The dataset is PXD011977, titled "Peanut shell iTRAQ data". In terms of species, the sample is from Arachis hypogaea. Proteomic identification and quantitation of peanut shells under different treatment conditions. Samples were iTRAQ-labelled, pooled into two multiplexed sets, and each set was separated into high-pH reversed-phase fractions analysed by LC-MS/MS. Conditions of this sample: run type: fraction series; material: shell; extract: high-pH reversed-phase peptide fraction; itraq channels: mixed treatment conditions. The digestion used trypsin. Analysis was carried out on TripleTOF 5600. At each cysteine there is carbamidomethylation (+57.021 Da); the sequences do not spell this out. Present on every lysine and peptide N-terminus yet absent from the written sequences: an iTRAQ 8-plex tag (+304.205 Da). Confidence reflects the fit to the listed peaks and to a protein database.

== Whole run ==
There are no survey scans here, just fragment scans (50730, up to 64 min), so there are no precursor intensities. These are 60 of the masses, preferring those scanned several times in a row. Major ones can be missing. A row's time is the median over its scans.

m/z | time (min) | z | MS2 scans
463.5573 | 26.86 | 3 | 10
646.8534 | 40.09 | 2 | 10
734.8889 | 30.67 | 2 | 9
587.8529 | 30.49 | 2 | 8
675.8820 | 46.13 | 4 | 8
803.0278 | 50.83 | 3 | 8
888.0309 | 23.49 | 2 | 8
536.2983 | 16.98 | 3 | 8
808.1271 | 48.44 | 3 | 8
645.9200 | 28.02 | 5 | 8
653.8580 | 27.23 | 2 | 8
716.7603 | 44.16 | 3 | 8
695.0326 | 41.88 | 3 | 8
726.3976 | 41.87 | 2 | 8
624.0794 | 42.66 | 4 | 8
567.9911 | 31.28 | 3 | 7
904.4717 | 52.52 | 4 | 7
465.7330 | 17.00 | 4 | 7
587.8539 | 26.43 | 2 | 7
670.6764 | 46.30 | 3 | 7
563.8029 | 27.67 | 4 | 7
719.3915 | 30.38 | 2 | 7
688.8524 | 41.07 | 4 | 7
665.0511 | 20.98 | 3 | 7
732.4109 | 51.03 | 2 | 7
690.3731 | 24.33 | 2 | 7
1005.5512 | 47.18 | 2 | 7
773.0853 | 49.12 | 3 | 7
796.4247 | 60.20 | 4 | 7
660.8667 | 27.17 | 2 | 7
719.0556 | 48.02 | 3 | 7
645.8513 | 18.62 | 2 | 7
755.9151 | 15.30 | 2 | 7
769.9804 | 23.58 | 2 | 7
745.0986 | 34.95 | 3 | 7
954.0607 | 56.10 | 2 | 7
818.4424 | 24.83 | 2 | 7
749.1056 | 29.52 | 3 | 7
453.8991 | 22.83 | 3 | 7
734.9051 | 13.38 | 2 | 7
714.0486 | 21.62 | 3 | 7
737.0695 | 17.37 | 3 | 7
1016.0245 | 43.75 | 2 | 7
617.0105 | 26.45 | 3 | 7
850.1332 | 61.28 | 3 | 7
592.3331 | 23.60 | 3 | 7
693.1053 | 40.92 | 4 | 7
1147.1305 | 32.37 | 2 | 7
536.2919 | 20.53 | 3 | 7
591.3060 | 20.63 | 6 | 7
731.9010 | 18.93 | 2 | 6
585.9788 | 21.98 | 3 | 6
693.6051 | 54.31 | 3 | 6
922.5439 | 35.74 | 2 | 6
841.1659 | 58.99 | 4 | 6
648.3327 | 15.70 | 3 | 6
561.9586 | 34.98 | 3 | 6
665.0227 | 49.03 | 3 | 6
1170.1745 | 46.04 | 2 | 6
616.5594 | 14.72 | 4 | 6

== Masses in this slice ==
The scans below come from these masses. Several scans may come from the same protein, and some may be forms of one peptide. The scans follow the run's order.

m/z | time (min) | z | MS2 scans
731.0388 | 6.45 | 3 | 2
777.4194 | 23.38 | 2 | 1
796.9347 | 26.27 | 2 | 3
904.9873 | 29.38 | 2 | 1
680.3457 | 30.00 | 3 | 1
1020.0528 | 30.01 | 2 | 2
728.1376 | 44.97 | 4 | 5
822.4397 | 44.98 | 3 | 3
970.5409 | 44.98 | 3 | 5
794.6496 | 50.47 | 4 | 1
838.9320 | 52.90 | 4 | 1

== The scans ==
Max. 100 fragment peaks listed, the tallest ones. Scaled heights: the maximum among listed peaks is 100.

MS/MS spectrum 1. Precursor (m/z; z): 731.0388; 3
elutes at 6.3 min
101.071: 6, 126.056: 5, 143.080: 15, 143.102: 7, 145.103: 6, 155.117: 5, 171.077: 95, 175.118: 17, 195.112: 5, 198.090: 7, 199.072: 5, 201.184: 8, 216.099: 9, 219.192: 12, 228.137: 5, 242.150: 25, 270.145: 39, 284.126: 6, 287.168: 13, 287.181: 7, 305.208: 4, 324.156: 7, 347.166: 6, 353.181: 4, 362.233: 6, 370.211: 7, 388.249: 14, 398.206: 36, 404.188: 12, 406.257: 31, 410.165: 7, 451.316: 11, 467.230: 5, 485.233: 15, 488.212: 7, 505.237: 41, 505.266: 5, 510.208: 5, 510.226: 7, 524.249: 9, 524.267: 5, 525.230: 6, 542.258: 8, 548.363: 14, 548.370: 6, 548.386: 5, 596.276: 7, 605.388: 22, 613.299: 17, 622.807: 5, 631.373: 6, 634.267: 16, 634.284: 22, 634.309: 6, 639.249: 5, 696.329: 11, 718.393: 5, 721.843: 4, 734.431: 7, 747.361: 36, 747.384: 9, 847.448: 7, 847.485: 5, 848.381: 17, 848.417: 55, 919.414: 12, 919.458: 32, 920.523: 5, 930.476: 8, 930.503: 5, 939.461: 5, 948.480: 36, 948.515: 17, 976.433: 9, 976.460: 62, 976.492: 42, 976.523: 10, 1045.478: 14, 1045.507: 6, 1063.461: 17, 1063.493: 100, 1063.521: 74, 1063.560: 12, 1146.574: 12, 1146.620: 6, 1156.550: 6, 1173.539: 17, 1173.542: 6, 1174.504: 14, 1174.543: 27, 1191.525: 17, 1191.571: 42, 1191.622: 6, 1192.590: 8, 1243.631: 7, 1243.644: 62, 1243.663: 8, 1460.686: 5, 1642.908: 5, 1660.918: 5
Top candidate: TPQSETPPEGEEGPK
Confidence in the match: fairly high, 90%
Lower-ranked matches: none in contention
Protein: Lipocalin/cytosolic fatty-acid binding domain-containing protein (Ahy_B01g055214, A0A445AVM3)
Assignments: y1 (451.32), y2 (548.37), y3 (605.39), y4 (734.43), y8 (1146.57), y9 (1243.64), b1 (406.26), b3 (631.37), b4 (718.39), b5 (847.45), b6 (948.48), b6-H2O (930.48), Q immonium (101.07), cleaved tag (305.21)

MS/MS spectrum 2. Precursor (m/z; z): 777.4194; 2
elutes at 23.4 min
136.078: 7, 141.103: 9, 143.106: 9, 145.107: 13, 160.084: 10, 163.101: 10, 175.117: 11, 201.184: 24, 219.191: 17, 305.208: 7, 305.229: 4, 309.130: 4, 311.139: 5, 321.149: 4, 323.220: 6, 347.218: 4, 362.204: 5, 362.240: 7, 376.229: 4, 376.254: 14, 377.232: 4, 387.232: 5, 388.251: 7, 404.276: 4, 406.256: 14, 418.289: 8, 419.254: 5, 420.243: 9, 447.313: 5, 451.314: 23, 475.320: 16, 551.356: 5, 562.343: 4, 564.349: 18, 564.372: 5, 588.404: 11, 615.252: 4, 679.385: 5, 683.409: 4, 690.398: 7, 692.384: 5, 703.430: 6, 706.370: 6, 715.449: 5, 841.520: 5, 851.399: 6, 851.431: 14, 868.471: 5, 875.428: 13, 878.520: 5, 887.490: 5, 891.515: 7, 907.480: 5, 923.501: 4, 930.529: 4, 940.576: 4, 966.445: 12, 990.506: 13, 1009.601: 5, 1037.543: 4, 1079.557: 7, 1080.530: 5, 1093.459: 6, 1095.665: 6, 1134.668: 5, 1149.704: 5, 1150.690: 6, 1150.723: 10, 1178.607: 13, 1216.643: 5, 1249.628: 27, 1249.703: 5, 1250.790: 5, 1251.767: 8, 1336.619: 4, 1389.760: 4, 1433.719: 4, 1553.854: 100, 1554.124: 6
Top candidate: AVIDGDDIIYR
Confidence in the match: high, 99%
Lower-ranked matches: none in contention
Protein: dihydrolipoyllysine-residue succinyltransferase (Ahy_A07g031272, A0A445C3D4)
Assignments: y1 (175.12), y4 (564.35), y5 (679.39), y7 (851.43), y8 (966.45), y9 (1079.56), y10 (1178.61), b1 (376.25), b2 (475.32), b3 (588.40), b4 (703.43), b7 (990.51), parent (1553.85), Y immonium (136.08)

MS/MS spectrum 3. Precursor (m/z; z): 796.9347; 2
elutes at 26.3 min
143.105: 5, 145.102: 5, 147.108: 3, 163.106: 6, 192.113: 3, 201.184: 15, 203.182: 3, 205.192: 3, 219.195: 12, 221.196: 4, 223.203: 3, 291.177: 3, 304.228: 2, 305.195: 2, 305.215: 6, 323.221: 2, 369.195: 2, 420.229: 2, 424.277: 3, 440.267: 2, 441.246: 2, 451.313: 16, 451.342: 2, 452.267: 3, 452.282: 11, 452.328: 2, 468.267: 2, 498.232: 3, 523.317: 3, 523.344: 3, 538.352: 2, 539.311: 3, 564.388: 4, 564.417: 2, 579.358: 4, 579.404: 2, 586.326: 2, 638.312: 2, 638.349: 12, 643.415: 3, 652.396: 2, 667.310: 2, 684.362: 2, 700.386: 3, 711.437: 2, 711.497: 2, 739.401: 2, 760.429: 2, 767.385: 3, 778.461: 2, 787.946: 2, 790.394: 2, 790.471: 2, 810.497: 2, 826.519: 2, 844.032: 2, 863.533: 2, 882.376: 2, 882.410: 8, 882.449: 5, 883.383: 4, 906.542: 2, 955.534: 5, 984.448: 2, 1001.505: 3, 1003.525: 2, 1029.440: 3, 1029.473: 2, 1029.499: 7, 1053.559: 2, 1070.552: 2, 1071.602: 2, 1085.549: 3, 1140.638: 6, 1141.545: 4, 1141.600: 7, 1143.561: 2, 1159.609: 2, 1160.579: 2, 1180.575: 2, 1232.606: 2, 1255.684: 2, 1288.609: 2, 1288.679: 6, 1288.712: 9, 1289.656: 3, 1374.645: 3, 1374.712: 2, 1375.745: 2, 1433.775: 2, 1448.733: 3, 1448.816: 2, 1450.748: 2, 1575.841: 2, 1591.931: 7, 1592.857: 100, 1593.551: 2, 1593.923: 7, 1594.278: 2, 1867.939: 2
Top candidate: FADEN[+0.9840]FIK
Confidence in the match: high, 99%
Lower-ranked matches: none in contention
Protein: UTP-monosaccharide-1-phosphate uridylyltransferase (Ahy_A08g038181, A0A445BST8)
Assignments: y1 (451.31), y5 (955.53), y6 (1070.55), y7 (1141.60), b1 (452.28), b2 (523.32), b3 (638.35), b4 (767.39), b5 (882.41), b6 (1029.47), y6-NH3 (1053.56), parent-H2O²⁺ (787.95)

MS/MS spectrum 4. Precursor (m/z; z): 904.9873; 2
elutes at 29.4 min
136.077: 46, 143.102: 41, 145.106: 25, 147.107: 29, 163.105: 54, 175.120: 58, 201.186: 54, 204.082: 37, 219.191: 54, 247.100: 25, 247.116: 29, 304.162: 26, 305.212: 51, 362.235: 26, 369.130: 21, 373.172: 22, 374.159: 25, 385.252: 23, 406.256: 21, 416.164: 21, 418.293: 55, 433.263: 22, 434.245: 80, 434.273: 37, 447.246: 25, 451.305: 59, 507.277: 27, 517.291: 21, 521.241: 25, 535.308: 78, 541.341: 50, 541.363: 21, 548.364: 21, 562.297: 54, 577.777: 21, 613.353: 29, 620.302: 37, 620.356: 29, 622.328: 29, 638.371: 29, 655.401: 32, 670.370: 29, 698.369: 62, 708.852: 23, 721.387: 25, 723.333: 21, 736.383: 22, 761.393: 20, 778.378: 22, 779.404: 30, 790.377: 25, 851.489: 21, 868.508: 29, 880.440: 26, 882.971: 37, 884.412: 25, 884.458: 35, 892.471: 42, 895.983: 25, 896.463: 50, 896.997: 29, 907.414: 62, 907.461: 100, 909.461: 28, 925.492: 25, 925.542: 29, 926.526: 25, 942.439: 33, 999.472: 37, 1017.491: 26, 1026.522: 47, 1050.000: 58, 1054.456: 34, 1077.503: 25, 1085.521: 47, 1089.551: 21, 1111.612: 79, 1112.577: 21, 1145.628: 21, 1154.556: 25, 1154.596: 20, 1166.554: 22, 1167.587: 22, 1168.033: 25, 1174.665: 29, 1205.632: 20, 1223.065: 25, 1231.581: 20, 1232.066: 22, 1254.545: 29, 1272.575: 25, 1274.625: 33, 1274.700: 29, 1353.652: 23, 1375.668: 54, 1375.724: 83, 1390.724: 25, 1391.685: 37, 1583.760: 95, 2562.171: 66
Top candidate: ETYWGNVNPIGVR
Confidence in the match: high, 99%
Lower-ranked matches: none in contention
Protein: UDP-glucuronate decarboxylase (Ahy_A02g005030, A0A445E5X8)
Assignments: y1 (175.12), y5 (541.34), y6 (655.40), y8 (868.51), y9 (925.54), y10 (1111.61), y11 (1274.70), y12 (1375.72), b2 (535.31), b3 (698.37), b4 (884.46), b7 (1154.60), y6-NH3 (638.37), y8-NH3 (851.49), b2-H2O (517.29), a1 (406.26), a3 (670.37), parent-H2O²⁺ (895.98), parent-NH3²⁺ (896.46), Y immonium (136.08)

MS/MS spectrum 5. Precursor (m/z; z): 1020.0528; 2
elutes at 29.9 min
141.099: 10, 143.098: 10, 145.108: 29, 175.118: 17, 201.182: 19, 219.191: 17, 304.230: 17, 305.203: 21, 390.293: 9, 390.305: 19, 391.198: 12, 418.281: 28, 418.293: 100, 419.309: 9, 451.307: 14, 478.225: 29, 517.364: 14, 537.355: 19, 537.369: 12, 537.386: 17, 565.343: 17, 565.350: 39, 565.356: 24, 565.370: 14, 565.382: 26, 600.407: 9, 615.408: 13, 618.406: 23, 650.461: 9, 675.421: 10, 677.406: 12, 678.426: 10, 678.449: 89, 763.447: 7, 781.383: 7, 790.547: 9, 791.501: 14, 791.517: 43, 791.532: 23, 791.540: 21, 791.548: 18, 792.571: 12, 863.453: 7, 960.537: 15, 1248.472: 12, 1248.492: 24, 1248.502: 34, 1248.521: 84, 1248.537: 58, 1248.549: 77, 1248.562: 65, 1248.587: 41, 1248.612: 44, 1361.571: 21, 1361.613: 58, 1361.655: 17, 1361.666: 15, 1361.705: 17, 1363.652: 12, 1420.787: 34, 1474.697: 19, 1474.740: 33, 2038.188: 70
Top candidate: LFILPNQQSSESSER
Confidence in the match: high, 99%
Lower-ranked matches: none in contention
Protein: Transcription factor Pur-alpha 1 (Ahy_A04g020325, A0A444ZHK3)
Assignments: y1 (175.12), y3 (391.20), y4 (478.23), y11 (1248.55), y12 (1361.61), y13 (1474.70), b1 (418.29), b2 (565.37), b3 (678.45), b4 (791.53), a1 (390.31), a2 (537.37), a3 (650.46)

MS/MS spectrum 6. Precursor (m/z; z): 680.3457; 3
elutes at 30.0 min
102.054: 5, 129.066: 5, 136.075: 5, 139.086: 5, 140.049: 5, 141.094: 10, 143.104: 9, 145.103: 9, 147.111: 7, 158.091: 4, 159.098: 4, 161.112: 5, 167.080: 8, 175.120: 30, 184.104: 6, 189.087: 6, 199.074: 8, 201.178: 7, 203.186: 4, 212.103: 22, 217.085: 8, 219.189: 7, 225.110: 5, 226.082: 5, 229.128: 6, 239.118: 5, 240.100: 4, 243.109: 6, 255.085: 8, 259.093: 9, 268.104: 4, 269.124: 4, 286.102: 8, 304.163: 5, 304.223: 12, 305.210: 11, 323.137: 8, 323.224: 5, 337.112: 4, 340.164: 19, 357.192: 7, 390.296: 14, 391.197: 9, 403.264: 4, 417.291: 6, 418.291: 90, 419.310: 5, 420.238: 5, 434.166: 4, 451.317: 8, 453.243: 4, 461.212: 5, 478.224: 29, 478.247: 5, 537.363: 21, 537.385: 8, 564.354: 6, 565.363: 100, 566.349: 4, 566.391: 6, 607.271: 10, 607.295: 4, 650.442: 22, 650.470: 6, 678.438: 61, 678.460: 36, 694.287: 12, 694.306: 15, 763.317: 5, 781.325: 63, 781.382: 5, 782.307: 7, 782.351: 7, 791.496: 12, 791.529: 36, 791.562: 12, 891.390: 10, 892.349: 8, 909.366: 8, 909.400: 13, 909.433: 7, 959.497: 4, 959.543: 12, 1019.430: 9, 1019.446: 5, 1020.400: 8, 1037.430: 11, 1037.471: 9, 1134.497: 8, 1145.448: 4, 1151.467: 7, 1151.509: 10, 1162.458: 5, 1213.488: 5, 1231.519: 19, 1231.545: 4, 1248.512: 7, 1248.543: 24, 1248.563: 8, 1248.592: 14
Same neutral mass as scan 5, in a different charge state and at about the same time. The peaks in common include scan 5's b1, b2, b3, b4, y1, y3, y4 and y11.
Top candidate: LFILPNQQSSESSER
Confidence in the match: high, 99%
Lower-ranked matches: none in contention
Protein: Transcription factor Pur-alpha 1 (Ahy_A04g020325, A0A444ZHK3)
Assignments: y1 (175.12), y2 (304.16), y3 (391.20), y4 (478.22), y5 (607.27), y6 (694.31), y7 (781.33), y8 (909.40), y9 (1037.43), y10 (1151.51), y11 (1248.54), b1 (418.29), b2 (565.36), b3 (678.46), b4 (791.53), y1-NH3 (158.09), y7-H2O (763.32), y8-H2O (891.39), y8-NH3 (892.35), y9-H2O (1019.45), y11-NH3 (1231.52), a1 (390.30), a2 (537.36), a3 (650.44), int SE-CO (189.09), int SE-H2O (199.07), int PN (212.10), int SE (217.09), int NQ (243.11), int PNQ (340.16), E immonium (102.05)

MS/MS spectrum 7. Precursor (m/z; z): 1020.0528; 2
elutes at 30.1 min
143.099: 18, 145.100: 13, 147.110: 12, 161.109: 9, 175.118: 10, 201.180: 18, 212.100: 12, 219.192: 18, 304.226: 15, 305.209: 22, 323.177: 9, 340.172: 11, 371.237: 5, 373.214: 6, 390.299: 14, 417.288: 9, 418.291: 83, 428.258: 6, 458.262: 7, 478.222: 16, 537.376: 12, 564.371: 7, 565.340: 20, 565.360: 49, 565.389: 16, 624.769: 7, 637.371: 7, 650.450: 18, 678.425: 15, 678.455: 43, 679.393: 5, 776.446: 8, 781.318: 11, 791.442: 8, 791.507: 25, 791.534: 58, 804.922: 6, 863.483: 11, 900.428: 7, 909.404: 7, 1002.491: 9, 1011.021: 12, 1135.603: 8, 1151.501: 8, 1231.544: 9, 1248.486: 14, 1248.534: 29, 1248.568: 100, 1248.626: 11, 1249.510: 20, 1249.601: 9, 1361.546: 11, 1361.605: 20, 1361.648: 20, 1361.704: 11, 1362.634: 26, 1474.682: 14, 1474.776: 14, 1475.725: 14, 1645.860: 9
Same precursor as scan 5 and at about the same time. The peaks in common include scan 5's b1, b2, b3, b4, y1, y4, y11 and y13.
Top candidate: LFILPNQQSSESSER
Confidence in the match: high, 99%
Lower-ranked matches: none in contention
Protein: Transcription factor Pur-alpha 1 (Ahy_A04g020325, A0A444ZHK3)
Assignments: y1 (175.12), y4 (478.22), y7 (781.32), y8 (909.40), y10 (1151.50), y11 (1248.53), y11²⁺ (624.77), y12 (1361.65), y13 (1474.68), b1 (418.29), b2 (565.36), b3 (678.46), b4 (791.53), a1 (390.30), a2 (537.38), a3 (650.45), parent-H2O²⁺ (1011.02), cleaved tag (305.21)

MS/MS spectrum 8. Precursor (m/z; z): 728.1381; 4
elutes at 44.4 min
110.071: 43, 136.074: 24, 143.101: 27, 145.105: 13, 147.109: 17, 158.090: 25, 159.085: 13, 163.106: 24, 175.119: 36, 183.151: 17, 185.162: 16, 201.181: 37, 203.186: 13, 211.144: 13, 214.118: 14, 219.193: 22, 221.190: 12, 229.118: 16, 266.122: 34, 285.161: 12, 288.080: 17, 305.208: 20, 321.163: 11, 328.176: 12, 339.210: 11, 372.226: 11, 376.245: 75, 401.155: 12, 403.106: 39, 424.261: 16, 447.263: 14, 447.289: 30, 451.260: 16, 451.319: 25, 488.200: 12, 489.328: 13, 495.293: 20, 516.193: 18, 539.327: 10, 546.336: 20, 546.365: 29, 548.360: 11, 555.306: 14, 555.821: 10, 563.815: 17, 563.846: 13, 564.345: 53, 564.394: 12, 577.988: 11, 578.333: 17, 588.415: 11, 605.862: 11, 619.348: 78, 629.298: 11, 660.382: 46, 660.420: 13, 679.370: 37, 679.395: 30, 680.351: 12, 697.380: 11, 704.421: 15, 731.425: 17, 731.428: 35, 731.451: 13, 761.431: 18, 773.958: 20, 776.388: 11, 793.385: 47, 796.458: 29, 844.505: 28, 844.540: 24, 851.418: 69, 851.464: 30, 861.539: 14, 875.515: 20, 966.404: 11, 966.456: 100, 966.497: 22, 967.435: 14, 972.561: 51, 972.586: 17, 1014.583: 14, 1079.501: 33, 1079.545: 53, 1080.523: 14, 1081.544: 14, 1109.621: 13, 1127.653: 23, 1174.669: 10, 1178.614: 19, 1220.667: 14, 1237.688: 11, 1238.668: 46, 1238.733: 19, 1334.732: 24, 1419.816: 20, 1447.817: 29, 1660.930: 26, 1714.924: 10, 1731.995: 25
Relative to scan 2, this peptide measures about 1355.70 Da heavier. The peaks in common include scan 2's b1, y1, y4, y5, y7, y8, y9 and y10.
Top candidate: AAVNALQHQPIVNAVIDGDDIIYR
Confidence in the match: high, 99%
Lower-ranked matches: none in contention
Protein: dihydrolipoyllysine-residue succinyltransferase (Ahy_A07g031272, A0A445C3D4)
Assignments: y1 (175.12), y3 (451.26), y4 (564.35), y5 (679.37), y7 (851.42), y8 (966.46), y9 (1079.55), y10 (1178.61), b1 (376.25), b2 (447.29), b3 (546.37), b4 (660.38), b5 (731.43), b6 (844.51), b7 (972.59), b8 (1109.62), b9 (1237.69), b9²⁺ (619.35), b10 (1334.73), b11 (1447.82), b12²⁺ (773.96), b13 (1660.93), b14 (1732.00), b16²⁺ (972.56), y1-NH3 (158.09), y4-H2O (546.34), y6-H2O (776.39), y19-NH3²⁺ (1081.54), b9-NH3 (1220.67), b14-NH3 (1714.92), int PI (211.14), int VN (214.12), int ID (229.12), int QH (266.12), int DGD (288.08), int DGDD (403.11), H immonium (110.07), Y immonium (136.07), cleaved tag (305.21)

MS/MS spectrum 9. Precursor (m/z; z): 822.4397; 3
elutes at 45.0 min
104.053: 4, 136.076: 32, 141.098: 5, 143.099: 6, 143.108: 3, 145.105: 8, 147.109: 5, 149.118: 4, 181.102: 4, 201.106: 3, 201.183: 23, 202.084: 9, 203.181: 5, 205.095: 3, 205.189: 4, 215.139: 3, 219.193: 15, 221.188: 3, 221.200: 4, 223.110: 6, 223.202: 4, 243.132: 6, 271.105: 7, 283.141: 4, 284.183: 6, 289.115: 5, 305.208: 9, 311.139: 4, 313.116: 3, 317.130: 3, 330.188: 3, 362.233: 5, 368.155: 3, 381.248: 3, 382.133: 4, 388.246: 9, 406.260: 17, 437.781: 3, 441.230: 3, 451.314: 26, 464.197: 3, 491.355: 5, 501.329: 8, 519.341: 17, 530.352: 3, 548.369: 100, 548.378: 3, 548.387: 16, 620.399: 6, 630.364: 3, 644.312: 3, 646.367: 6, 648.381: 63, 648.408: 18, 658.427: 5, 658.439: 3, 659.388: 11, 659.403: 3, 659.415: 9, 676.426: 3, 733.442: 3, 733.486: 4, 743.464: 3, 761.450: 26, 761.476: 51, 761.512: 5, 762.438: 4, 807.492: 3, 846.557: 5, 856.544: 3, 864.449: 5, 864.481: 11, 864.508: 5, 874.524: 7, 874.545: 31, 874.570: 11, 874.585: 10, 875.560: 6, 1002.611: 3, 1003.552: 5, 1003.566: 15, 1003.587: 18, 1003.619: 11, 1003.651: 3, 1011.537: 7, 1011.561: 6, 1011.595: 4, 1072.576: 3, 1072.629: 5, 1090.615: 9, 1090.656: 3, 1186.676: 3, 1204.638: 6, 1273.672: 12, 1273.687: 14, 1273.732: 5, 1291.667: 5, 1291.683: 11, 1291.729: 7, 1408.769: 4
Top candidate: TLELLESNSYFGMQPK
Confidence in the match: high, 99%
Lower-ranked matches: none in contention
Protein: UTP-monosaccharide-1-phosphate uridylyltransferase (Ahy_A08g038181, A0A445BST8)
Assignments: y1 (451.31), y2 (548.37), y3 (676.43), y5 (864.48), y6 (1011.56), b1 (406.26), b2 (519.34), b3 (648.38), b4 (761.48), b5 (874.55), b6 (1003.59), b7 (1090.62), b8 (1204.64), b9 (1291.68), y2-H2O (530.35), y3-NH3 (659.40), b2-H2O (501.33), b3-H2O (630.36), b4-H2O (743.46), b5-H2O (856.54), b7-H2O (1072.63), b8-H2O (1186.68), b9-H2O (1273.69), a2 (491.36), a3 (620.40), a5 (846.56), int FG (205.10), int LE-CO (215.14), int LE (243.13), int YFG (368.16), M immonium (104.05), Y immonium (136.08), cleaved tag (305.21)

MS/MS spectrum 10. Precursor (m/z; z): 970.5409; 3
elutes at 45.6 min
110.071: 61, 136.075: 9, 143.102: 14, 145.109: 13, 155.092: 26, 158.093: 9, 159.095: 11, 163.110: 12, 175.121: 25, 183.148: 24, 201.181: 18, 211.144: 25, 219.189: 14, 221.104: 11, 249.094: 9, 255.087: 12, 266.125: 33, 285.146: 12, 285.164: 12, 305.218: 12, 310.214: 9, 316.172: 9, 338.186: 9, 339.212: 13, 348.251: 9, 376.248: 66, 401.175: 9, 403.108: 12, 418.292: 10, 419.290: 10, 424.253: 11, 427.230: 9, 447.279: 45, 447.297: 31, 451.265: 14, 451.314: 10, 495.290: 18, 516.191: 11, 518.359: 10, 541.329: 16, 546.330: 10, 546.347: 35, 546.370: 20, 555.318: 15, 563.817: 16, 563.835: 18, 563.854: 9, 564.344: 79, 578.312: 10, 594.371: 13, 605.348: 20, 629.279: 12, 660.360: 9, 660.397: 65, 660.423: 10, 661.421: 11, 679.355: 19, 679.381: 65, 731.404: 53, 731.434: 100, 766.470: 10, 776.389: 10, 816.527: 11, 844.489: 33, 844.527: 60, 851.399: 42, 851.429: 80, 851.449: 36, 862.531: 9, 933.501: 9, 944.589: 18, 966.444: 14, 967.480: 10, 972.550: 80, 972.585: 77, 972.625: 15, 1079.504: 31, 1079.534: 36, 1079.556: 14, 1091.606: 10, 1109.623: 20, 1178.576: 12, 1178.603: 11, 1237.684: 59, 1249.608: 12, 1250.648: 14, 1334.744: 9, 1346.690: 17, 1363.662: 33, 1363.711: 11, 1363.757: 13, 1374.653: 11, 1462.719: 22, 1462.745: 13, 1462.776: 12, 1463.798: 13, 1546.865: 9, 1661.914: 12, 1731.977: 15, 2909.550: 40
Same neutral mass as scan 8, at another charge. The peaks in common include that scan's y1, y3, y4, y5, y7, y8, y9 and y10.
Top candidate: AAVNALQHQPIVNAVIDGDDIIYR
Confidence in the match: high, 99%
Lower-ranked matches: none in contention
Protein: dihydrolipoyllysine-residue succinyltransferase (Ahy_A07g031272, A0A445C3D4)
Assignments: y1 (175.12), y2 (338.19), y3 (451.27), y4 (564.34), y5 (679.38), y7 (851.43), y8 (966.44), y9 (1079.53), y10 (1178.60), y12 (1363.66), y13 (1462.75), b1 (376.25), b2 (447.28), b3 (546.35), b4 (660.40), b5 (731.43), b6 (844.53), b7 (972.59), b8 (1109.62), b8²⁺ (555.32), b9 (1237.68), b10 (1334.74), b14 (1731.98), y1-NH3 (158.09), y6-H2O (776.39), b8-H2O (1091.61), a1 (348.25), a2 (419.29), a3 (518.36), a6 (816.53), int PI-CO (183.15), int PI (211.14), int QH (266.13), int PIV (310.21), int DGDD (403.11), int PIVN (424.25), int NALQ (427.23), int PIVNA (495.29), H immonium (110.07), Y immonium (136.08)

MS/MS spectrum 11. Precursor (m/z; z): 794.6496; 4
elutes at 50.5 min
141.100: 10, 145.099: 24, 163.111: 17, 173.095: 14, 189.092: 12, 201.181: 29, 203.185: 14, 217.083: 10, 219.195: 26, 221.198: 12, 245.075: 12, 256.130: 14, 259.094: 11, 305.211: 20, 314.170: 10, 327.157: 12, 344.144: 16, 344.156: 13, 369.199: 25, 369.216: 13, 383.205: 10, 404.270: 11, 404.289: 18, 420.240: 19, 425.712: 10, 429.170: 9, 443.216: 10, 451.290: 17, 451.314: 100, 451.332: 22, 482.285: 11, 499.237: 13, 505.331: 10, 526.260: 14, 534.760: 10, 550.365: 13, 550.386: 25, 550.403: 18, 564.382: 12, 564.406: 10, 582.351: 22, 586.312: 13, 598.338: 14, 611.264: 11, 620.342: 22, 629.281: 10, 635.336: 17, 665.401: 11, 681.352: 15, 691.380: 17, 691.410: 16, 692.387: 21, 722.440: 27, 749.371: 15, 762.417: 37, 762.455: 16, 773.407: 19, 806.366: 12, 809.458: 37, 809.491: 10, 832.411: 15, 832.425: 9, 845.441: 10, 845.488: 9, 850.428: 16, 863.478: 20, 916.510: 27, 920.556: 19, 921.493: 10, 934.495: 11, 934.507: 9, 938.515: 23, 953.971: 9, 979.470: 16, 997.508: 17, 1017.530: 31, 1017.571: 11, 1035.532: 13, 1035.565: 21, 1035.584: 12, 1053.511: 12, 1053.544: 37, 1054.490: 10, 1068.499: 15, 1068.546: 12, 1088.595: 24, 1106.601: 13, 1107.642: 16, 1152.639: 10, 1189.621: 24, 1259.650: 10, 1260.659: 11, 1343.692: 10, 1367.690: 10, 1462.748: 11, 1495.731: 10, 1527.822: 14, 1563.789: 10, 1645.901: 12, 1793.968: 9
Top candidate: DSQNTFAMLTTFNEVDM[+15.9949]TNLMK
Confidence in the match: low, 45%
Lower-ranked matches: DSQNTFAM[+15.9949]LTTFNEVDMTNLMK (low, 40%); something else (very low, 15%)
Positional isomers that this scan does not fully resolve.
Protein: dihydrolipoyllysine-residue succinyltransferase (Ahy_A07g031272, A0A445C3D4)
Assignments (best match): y1 (451.31), y2 (582.35), y4 (809.49), b1 (420.24), b3 (635.34), b4 (749.37), b5 (850.43), b6 (997.51), b7 (1068.55), b5-H2O (832.41), b6-H2O (979.47)

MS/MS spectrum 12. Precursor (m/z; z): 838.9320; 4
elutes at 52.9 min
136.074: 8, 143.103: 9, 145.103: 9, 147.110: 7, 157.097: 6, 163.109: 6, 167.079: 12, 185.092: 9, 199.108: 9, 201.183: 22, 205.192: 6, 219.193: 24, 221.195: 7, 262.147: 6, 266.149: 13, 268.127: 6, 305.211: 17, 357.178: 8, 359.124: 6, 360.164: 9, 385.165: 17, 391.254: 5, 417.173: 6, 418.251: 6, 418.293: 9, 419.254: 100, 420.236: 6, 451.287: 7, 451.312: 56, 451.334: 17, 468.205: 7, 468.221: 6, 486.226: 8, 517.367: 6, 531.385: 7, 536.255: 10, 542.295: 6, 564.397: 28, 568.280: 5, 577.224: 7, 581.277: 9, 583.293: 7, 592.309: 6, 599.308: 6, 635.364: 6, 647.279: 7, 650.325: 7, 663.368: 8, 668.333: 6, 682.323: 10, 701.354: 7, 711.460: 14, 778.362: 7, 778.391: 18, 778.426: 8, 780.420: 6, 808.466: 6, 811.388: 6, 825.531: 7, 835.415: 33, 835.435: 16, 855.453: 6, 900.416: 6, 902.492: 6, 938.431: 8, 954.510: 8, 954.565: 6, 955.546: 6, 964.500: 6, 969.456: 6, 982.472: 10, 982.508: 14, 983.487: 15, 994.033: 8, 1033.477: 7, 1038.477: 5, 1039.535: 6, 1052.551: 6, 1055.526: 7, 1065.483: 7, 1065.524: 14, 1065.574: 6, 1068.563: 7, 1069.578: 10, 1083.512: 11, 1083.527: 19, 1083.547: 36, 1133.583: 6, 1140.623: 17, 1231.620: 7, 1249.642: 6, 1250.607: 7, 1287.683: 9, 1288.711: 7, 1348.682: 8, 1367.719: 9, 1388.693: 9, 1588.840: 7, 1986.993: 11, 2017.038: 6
Top candidate: NPFDGFTPSVPTGETLTFADENFIK
Confidence in the match: high, 99%
Lower-ranked matches: none in contention
Protein: UTP-monosaccharide-1-phosphate uridylyltransferase (Ahy_A08g038181, A0A445BST8)
Assignments: y1 (451.31), y2 (564.40), y3 (711.46), y5 (954.57), y6 (1069.58), y7 (1140.62), y8 (1287.68), y15²⁺ (994.03), b1 (419.25), b3 (663.37), b4 (778.39), b5 (835.44), b6 (982.51), b7 (1083.55), y6-NH3 (1052.55), b6-H2O (964.50), b7-H2O (1065.52), b9-NH3 (1250.61), b10-H2O (1348.68), a1 (391.25), int PFDG (417.17), cleaved tag (305.21)

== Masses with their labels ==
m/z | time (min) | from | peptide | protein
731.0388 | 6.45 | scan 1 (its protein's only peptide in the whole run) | TPQSETPPEGEEGPK | Lipocalin/cytosolic fatty-acid binding domain-containing protein (A0A445AVM3) (rests on one peptide)
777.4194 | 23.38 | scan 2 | AVIDGDDIIYR | dihydrolipoyllysine-residue succinyltransferase (A0A445C3D4)
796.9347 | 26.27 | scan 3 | FADEN[+0.9840]FIK | UTP-monosaccharide-1-phosphate uridylyltransferase (A0A445BST8)
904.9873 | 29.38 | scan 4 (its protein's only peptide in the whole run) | ETYWGNVNPIGVR | UDP-glucuronate decarboxylase (A0A445E5X8) (rests on one peptide)
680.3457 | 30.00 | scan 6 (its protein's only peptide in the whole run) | LFILPNQQSSESSER | Transcription factor Pur-alpha 1 (A0A444ZHK3) (rests on one peptide)
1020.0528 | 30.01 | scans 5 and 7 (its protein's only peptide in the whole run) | LFILPNQQSSESSER | Transcription factor Pur-alpha 1 (A0A444ZHK3) (rests on one peptide)
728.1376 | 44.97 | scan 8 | AAVNALQHQPIVNAVIDGDDIIYR | dihydrolipoyllysine-residue succinyltransferase (A0A445C3D4)
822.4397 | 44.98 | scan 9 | TLELLESNSYFGMQPK | UTP-monosaccharide-1-phosphate uridylyltransferase (A0A445BST8)
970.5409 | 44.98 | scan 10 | AAVNALQHQPIVNAVIDGDDIIYR | dihydrolipoyllysine-residue succinyltransferase (A0A445C3D4)
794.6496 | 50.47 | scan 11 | DSQNTFAMLTTFNEVDM[+15.9949]TNLMK (site uncertain) | dihydrolipoyllysine-residue succinyltransferase (A0A445C3D4)
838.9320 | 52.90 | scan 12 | NPFDGFTPSVPTGETLTFADENFIK | UTP-monosaccharide-1-phosphate uridylyltransferase (A0A445BST8)

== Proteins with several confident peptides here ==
- Scans 2, 8, 10 and 11: 3 peptides of dihydrolipoyllysine-residue succinyltransferase (Ahy_A07g031272, A0A445C3D4). These scans cover residues 260-281 and 307-330 of its 471 residues.
- Scans 3, 9 and 12: 3 peptides of UTP-monosaccharide-1-phosphate uridylyltransferase (Ahy_A08g038181, A0A445BST8). These scans cover residues 82-106 and 188-203 of its 612 residues.